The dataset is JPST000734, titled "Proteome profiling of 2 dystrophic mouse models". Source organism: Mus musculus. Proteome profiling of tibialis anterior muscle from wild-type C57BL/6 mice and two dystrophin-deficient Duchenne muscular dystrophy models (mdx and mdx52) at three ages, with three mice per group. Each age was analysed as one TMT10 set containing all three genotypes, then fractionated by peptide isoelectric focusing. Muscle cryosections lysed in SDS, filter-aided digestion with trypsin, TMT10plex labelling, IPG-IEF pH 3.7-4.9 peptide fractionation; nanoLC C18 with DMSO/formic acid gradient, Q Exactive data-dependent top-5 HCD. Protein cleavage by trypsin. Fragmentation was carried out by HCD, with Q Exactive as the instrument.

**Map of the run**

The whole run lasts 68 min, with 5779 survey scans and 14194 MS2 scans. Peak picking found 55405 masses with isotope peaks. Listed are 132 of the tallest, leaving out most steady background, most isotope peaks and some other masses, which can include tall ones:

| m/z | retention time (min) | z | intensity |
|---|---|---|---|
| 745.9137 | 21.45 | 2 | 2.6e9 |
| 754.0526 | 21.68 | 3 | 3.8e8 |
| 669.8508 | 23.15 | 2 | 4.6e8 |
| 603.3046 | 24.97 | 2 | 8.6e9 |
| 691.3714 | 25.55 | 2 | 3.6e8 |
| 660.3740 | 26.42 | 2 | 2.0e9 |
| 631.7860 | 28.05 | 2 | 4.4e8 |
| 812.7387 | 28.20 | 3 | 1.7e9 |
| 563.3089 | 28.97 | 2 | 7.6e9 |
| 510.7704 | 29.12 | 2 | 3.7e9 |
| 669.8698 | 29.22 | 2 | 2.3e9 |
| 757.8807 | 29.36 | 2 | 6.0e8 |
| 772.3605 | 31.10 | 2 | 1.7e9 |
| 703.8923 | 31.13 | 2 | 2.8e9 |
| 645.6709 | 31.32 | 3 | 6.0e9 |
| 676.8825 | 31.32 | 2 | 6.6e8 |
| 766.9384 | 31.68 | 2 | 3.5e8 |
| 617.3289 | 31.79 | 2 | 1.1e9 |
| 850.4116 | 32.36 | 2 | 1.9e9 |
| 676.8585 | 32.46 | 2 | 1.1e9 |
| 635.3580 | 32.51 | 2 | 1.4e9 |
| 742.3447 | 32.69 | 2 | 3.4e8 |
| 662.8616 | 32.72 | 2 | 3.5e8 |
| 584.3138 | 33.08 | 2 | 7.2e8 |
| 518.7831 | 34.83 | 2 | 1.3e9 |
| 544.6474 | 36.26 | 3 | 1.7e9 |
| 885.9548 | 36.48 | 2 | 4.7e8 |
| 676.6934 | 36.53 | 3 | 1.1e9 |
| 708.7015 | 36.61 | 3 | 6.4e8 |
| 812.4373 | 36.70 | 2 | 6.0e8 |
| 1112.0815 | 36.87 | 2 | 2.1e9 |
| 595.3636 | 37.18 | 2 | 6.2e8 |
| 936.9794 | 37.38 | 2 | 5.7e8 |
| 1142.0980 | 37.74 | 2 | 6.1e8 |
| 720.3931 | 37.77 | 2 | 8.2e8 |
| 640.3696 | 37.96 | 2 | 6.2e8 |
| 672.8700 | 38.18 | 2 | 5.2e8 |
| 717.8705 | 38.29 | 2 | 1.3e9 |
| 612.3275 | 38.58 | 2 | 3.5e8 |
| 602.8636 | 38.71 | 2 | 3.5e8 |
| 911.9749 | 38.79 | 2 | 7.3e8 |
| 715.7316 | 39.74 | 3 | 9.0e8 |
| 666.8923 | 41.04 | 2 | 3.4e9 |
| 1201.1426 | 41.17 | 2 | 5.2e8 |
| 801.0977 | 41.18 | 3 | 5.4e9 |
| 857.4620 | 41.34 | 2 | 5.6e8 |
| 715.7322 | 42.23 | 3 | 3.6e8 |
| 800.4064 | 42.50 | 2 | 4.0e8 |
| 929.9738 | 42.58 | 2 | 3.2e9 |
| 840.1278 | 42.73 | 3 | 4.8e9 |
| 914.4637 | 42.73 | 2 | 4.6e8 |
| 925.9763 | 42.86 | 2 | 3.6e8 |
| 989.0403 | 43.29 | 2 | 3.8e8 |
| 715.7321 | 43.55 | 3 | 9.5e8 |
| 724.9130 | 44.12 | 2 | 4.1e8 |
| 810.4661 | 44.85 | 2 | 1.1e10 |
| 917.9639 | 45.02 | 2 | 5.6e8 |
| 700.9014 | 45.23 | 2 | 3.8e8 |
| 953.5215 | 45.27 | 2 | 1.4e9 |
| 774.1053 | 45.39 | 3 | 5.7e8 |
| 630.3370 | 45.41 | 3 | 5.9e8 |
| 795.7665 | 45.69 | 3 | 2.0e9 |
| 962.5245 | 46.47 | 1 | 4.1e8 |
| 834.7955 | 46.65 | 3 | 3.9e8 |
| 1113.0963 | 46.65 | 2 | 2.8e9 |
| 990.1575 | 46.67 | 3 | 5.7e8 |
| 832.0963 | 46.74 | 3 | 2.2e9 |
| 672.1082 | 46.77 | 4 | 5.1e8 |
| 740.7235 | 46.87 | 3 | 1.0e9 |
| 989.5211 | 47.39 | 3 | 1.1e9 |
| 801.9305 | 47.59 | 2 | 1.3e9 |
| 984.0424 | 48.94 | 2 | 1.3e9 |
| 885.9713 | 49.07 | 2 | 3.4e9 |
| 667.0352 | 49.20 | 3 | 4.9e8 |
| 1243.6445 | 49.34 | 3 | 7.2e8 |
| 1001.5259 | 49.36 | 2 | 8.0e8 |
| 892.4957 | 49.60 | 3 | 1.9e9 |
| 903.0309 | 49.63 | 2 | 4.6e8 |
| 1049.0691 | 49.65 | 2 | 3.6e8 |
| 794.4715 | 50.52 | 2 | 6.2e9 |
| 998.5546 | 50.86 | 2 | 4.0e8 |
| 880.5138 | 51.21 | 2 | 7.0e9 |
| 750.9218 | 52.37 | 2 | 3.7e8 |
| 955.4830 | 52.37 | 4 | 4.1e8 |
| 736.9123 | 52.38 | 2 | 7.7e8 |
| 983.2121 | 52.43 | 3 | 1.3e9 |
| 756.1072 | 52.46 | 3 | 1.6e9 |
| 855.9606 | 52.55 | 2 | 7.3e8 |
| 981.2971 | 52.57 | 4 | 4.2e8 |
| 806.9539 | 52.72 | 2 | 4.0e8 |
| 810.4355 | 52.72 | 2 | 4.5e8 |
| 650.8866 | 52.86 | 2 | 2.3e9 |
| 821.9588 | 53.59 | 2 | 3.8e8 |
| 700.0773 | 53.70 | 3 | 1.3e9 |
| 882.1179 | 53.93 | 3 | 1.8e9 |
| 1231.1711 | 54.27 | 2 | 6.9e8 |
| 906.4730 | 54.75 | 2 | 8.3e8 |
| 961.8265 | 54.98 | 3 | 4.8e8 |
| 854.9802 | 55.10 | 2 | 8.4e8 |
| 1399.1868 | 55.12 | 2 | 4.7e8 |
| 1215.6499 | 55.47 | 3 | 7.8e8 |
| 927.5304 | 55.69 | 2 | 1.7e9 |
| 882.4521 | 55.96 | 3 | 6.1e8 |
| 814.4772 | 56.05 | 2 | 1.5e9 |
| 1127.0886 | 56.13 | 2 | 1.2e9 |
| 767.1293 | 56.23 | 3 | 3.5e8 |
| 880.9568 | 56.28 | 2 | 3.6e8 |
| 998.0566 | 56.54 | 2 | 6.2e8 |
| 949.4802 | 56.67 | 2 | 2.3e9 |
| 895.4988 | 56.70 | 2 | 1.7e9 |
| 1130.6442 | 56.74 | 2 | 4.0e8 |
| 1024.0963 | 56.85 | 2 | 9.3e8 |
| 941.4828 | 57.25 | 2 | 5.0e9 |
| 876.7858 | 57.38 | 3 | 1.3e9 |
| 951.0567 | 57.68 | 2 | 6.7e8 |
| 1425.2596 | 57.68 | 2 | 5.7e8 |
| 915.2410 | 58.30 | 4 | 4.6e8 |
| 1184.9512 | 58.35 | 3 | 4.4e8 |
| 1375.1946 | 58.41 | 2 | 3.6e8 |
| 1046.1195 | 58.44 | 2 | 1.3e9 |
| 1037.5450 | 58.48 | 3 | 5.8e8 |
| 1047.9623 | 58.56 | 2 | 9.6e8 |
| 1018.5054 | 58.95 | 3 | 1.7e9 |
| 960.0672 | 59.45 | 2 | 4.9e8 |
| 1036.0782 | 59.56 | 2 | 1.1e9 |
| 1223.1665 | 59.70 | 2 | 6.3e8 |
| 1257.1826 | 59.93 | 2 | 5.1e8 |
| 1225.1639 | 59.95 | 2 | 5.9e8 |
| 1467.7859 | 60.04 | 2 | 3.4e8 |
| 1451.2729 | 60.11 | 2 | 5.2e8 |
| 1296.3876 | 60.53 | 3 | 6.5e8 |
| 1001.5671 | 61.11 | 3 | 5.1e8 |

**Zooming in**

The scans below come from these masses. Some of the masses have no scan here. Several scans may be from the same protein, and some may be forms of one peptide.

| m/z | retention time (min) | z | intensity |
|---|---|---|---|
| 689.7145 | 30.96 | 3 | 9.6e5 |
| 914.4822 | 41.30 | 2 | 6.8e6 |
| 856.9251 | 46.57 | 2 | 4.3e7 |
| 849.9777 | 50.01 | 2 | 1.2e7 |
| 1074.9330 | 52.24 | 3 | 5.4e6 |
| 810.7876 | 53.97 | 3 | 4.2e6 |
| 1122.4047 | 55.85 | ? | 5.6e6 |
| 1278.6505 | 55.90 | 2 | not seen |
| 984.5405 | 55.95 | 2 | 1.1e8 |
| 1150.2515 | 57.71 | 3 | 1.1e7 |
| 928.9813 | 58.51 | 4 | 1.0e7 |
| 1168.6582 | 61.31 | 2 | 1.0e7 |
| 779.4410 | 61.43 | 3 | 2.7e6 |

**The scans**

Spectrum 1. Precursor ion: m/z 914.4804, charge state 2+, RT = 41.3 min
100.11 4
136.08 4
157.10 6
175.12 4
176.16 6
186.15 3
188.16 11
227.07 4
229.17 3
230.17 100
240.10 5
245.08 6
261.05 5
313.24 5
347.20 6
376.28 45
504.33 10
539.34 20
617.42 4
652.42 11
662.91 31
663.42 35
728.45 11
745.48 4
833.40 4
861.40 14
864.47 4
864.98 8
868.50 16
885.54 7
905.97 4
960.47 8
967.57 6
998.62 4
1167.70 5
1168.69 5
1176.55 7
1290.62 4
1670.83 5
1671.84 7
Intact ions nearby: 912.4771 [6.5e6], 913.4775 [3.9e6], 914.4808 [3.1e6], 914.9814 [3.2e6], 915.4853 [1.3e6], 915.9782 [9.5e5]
Peaks accounted for:
y1 376.28
y2 539.34
y3 652.42
y5 868.50
y6 967.57
b4 861.40
b5 960.47
b7 1176.55
a4 833.40
parent-NH3²⁺ 905.97
immonium Y 136.08
intact tag 230.17
ID: (+229.16)-C(+57.02)QDK(+100.02)VSELYK(+229.16)
Estimated confidence: 0.90
Alternatives: none
From: Glycogen phosphorylase, muscle form (Pygm, Q9WUB3)

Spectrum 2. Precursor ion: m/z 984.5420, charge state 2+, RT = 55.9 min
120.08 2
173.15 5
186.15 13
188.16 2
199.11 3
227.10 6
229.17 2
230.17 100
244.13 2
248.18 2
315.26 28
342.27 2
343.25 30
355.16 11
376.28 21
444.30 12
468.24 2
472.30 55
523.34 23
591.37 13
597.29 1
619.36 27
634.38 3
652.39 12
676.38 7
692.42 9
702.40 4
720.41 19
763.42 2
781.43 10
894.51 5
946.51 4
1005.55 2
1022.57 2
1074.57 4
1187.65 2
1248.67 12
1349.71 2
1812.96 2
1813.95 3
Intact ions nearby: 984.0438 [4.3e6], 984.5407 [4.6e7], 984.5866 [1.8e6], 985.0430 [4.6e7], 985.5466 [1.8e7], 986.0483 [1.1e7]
Peaks accounted for:
y1 376.28
y2 523.34
y3 652.39
y4 781.43
y5 894.51
y6 1022.57
y8 1248.67
y9 1349.71
b1 343.25
b2 472.30
b3 619.36
b4 720.41
b6 946.51
b7 1074.57
b8 1187.65
y3-H2O 634.38
y4-H2O 763.42
y6-NH3 1005.55
b4-H2O 702.40
a1 315.26
a2 444.30
a3 591.37
a4 692.42
int TP 199.11
int PE 227.10
int PEQ 355.16
int PEQI 468.24
int PEQIE 597.29
immonium F 120.08
intact tag 230.17
ID: (+229.16)-IEFTPEQIEEFK(+229.16)
Estimated confidence: 0.99
Alternatives: none
From: Myosin light chain 3 (Myl3, P09542)

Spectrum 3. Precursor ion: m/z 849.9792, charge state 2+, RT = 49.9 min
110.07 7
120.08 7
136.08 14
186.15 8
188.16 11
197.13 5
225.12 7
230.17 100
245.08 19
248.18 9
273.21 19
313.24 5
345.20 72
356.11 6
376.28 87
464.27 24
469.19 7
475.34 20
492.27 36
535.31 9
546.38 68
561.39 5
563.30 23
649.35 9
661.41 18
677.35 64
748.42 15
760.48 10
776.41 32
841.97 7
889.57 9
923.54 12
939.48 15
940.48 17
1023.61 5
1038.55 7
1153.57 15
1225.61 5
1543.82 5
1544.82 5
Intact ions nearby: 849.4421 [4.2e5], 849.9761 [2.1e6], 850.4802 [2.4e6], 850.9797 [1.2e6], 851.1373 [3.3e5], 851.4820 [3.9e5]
Peaks accounted for:
y1 376.28
y2 475.34
y3 546.38
y4 661.41
y5 760.48
y6 923.54
b1 345.20
b2 492.27
b3 563.30
b4 677.35
b5 776.41
b6 939.48
b7 1038.55
b8 1153.57
a2 464.27
a3 535.31
a4 649.35
a5 748.42
immonium F 120.08
immonium Y 136.08
intact tag 230.17
b6 M+1 940.48
ID: (+229.16)-DFANVYVDAVK(+229.16)
Estimated confidence: 0.99
Alternatives: none
From: Apolipoprotein A-I (Apoa1, Q00623)

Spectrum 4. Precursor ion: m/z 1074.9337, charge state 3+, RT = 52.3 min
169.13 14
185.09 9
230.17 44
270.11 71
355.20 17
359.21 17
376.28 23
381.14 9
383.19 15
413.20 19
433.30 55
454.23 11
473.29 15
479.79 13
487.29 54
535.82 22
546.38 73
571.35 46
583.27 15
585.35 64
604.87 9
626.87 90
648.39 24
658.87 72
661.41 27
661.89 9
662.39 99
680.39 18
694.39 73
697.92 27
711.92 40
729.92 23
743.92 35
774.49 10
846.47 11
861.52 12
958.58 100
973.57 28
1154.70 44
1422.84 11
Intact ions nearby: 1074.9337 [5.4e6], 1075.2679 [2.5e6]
Peaks accounted for:
y1 376.28
y2 433.30
y3 546.38
y4 661.41
y5 774.49
y6 861.52
y7 958.58
y7²⁺ 479.79
y9 1154.70
b1 359.21
b4 973.57
b4²⁺ 487.29
b5²⁺ 535.82
b6²⁺ 585.35
b7²⁺ 658.87
b8²⁺ 694.39
b9²⁺ 743.92
b9-CH4SO 1422.84
int PS 185.09
int PGD 270.11
int PGDL 383.19
int PSLD 413.20
int PGDLA 454.23
int PGDLAE 583.27
intact tag 230.17
ID: (+229.16)-EQK(+229.16)EPVM(+15.99)AVPGDLAEPVPSLDLGK(+229.16)
Estimated confidence: 0.99
Alternatives: none
From: Myozenin-3 (Myoz3, Q8R4E4)

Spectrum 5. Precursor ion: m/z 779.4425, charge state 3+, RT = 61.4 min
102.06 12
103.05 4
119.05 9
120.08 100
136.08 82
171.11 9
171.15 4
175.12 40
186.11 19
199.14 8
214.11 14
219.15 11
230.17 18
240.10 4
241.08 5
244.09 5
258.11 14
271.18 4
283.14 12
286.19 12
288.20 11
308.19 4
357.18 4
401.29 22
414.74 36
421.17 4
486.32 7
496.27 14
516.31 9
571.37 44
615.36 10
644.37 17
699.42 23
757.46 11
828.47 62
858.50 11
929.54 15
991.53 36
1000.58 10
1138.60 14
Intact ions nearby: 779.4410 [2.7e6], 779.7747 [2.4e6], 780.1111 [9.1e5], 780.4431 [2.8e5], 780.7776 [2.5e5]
Peaks accounted for:
y1 175.12
y2 288.20
y3 401.29
y4 516.31
y5 644.37
y6 757.46
y7 858.50
y8 929.54
y9 1000.58
b2 571.37
b2²⁺ 286.19
b3 699.42
b4 828.47
b4²⁺ 414.74
b5 991.53
b5²⁺ 496.27
b6 1138.60
y2-NH3 271.18
int VA 171.11
int VV-CO 171.15
int VV 199.14
int QE-H2O 240.10
int QD 244.09
int QE 258.11
int K(+100.02)Q 357.18
int QEY 421.17
immonium E 102.06
immonium F 120.08
immonium Y 136.08
intact tag 230.17
ID: (+229.16)-LK(+100.02)QEYFVVAATLQDIIR
Estimated confidence: 0.90
Alternatives: none
From: Glycogen phosphorylase, muscle form (Pygm, Q9WUB3) (or a close relative)

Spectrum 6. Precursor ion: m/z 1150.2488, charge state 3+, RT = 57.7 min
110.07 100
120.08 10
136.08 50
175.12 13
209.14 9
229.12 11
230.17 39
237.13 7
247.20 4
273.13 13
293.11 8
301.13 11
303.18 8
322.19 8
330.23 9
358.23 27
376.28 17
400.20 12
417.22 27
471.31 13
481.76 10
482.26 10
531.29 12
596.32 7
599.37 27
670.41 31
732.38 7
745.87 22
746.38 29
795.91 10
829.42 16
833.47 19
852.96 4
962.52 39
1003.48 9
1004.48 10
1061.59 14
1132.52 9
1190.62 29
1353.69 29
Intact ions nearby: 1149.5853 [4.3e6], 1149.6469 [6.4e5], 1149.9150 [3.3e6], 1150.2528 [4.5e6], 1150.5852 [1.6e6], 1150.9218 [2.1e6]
Peaks accounted for:
y1 175.12
y2 303.18
y3 417.22
y7 829.42
y9 1003.48
y10 1132.52
b1 358.23
b2 471.31
b3 599.37
b4 670.41
b5 833.47
b6 962.52
b7 1061.59
b8 1190.62
b9 1353.69
b10²⁺ 745.87
y3-NH3 400.20
a1 330.23
int HV-CO 209.14
int EV 229.12
int HV 237.13
int YH-CO 273.13
int YE 293.11
int YH 301.13
immonium H 110.07
immonium Y 136.08
intact tag 230.17
b10²⁺ M+1 746.38
y9 M+1 1004.48
ID: (+229.16)-QLQAYEVEYHVLQEELIESSPLSDNQR isolated at M+2
Estimated confidence: 0.98
Alternatives: none
From: TBC1 domain family member 1 (Tbc1d1, Q60949)

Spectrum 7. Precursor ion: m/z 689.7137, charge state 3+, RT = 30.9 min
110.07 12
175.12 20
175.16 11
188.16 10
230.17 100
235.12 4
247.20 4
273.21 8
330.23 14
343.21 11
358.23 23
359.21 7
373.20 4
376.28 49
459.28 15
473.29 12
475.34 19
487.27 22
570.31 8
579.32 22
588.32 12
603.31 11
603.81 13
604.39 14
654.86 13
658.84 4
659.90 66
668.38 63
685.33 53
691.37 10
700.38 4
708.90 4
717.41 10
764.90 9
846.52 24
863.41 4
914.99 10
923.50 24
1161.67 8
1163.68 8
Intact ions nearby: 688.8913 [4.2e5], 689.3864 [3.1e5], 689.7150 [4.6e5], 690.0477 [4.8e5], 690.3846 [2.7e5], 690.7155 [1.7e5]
Peaks accounted for:
y1 376.28
y2 475.34
y3 604.39
y5 846.52
y7²⁺ 659.90
y8²⁺ 717.41
b1 358.23
b2 487.27
y8-NH3²⁺ 708.90
b3-CH4SO 570.31
b4-CH4SO 685.33
a1 330.23
a2 459.28
parent-CH4SO³⁺ 668.38
int N(+0.98)K(+229.16)D 588.32
intact tag 230.17
ID: (+229.16)-QEM(+15.99)N(+0.98)K(+229.16)DLEEVK(+229.16)
Estimated confidence: 0.99
Alternatives: none
From: Apolipoprotein A-I (Apoa1, Q00623)

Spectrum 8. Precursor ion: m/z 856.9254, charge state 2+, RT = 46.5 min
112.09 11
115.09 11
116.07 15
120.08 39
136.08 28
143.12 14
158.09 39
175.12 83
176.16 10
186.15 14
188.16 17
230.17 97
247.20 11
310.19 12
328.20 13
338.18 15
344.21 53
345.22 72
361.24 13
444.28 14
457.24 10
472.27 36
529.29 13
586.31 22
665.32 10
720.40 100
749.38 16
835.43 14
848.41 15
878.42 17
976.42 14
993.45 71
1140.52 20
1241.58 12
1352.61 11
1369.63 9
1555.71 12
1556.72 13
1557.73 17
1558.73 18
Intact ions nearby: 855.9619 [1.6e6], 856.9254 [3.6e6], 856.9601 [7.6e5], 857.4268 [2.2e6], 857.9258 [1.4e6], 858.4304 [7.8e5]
Peaks accounted for:
y1 175.12
y3 345.22
y6 720.40
y7 835.43
b4 586.31
b5 749.38
b6 878.42
b7 993.45
b8 1140.52
y1-NH3 158.09
y3-NH3 328.20
y4-NH3 457.24
y12-NH3 1369.63
parent-NH3²⁺ 848.41
immonium R-NH3 112.09
immonium F 120.08
immonium Y 136.08
ID: (+229.16)-D(-18.01)TGTYEDFVEGLR
Estimated confidence: 0.80
Alternatives: none
From: Myosin light chain 3 (Myl3, P09542), if the peptide is right

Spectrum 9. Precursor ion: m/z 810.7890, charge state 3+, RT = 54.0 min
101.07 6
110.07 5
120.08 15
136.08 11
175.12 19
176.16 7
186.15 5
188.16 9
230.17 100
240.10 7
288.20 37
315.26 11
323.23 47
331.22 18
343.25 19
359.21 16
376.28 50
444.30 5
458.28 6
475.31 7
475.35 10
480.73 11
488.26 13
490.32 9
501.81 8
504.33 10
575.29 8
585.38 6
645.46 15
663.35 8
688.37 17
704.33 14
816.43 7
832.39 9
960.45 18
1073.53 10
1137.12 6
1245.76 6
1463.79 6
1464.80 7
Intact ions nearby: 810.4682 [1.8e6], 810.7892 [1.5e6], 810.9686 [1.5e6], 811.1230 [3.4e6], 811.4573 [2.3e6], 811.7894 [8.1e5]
Peaks accounted for:
y1 376.28
y3 645.46
y3²⁺ 323.23
y6²⁺ 501.81
b1 359.21
b2 488.26
b3 575.29
b4 704.33
b5 832.39
b6 960.45
b7 1073.53
a1 331.22
immonium Q 101.07
intact tag 230.17
ID: (+229.16)-EESEQQLILELEDLRK(+229.16)
Estimated confidence: 0.99
Alternatives: none
From: Pericentrin (Pcnt, P48725)

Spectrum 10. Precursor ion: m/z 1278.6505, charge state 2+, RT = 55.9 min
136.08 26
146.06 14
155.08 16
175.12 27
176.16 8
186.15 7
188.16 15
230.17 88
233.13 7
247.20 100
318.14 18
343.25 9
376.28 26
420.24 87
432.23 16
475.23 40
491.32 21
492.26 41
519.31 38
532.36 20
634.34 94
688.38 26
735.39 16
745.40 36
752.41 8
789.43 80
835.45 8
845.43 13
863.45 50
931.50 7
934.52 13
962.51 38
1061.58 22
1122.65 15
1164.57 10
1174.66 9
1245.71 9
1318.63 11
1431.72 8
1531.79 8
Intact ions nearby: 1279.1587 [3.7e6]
Peaks accounted for:
y1 175.12
y4 492.26
y6 688.38
y7 789.43
y10 1164.57
b1 420.24
b2 519.31
b3 634.34
b4 735.39
b5 863.45
b6 962.51
b7 1061.58
b8 1174.66
b9 1245.71
y4-NH3 475.23
b5-H2O 845.43
a2 491.32
a5 835.45
a6 934.52
int PG 155.08
int PGY 318.14
immonium Y 136.08
intact tag 230.17
ID: (+229.16)-W(+3.99)VDTQVVLAM(+15.99)PYDTPVPGYR
Estimated confidence: 0.90
Alternatives: none
From: Glycogen phosphorylase, muscle form (Pygm, Q9WUB3)

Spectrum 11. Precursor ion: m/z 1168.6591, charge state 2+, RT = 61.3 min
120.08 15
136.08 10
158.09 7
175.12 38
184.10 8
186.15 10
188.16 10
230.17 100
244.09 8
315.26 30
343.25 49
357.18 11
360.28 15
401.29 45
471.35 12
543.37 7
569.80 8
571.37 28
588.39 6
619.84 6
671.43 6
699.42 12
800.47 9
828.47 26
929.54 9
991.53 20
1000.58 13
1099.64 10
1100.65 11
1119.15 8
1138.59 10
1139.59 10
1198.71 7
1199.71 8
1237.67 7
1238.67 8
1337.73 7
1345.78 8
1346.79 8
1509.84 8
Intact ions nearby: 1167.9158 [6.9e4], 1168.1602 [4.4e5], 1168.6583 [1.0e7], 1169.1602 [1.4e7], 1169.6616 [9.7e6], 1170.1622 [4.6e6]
The same neutral mass as scan 5, at another charge and at about the same time. Recurring here: that scan's b3, b4, b5, b6, y1, y3, y8 and y9.
Peaks accounted for:
y1 175.12
y3 401.29
y8 929.54
y9 1000.58
y10 1099.64
y11 1198.71
y12 1345.78
b1 343.25
b2 571.37
b3 699.42
b4 828.47
b5 991.53
b6 1138.59
b7 1237.67
y1-NH3 158.09
a1 315.26
a2 543.37
a3 671.43
a4 800.47
int QD 244.09
int K(+100.02)Q 357.18
immonium F 120.08
immonium Y 136.08
intact tag 230.17
y10 M+1 1100.65
b6 M+1 1139.59
y11 M+1 1199.71
b7 M+1 1238.67
y12 M+1 1346.79
ID: (+229.16)-LK(+100.02)QEYFVVAATLQDIIR
Estimated confidence: 0.90
Alternatives: none
From: Glycogen phosphorylase, muscle form (Pygm, Q9WUB3) (or a close relative)

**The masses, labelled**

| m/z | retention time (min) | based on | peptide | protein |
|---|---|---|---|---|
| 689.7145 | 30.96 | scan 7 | (+229.16)-QEM(+15.99)N(+0.98)K(+229.16)DLEEVK(+229.16) | Apoa1 |
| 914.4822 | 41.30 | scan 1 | (+229.16)-C(+57.02)QDK(+100.02)VSELYK(+229.16) | Pygm |
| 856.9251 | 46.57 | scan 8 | (+229.16)-D(-18.01)TGTYEDFVEGLR (uncertain) | Myl3, if the peptide is right |
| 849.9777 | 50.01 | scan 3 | (+229.16)-DFANVYVDAVK(+229.16) | Apoa1 |
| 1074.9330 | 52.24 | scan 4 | (+229.16)-EQK(+229.16)EPVM(+15.99)AVPGDLAEPVPSLDLGK(+229.16) | Myoz3 |
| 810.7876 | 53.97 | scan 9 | (+229.16)-EESEQQLILELEDLRK(+229.16) | Pcnt |
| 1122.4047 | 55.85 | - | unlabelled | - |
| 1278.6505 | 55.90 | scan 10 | (+229.16)-W(+3.99)VDTQVVLAM(+15.99)PYDTPVPGYR | Pygm |
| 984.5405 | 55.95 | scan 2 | (+229.16)-IEFTPEQIEEFK(+229.16) | Myl3 |
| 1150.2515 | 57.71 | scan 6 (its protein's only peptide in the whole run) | (+229.16)-QLQAYEVEYHVLQEELIESSPLSDNQR isolated at M+2 | Tbc1d1 (rests on one peptide) |
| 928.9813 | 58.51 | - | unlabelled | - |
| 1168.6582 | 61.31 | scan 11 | (+229.16)-LK(+100.02)QEYFVVAATLQDIIR | Pygm (or a close relative) |
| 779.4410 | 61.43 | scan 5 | (+229.16)-LK(+100.02)QEYFVVAATLQDIIR | Pygm (or a close relative) |

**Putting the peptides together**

- Scans 1, 5, 10 and 11: 3 peptides of Glycogen phosphorylase, muscle form (Pygm, Q9WUB3). These scans cover residues 216-235, 294-310 and 784-793 of its 842 residues. 1 of the peptides could also come from a close relative.
- Scans 3 and 7: 2 peptides of Apolipoprotein A-I (Apoa1, Q00623). These scans cover residues 36-46 and 107-117 of its 264 residues.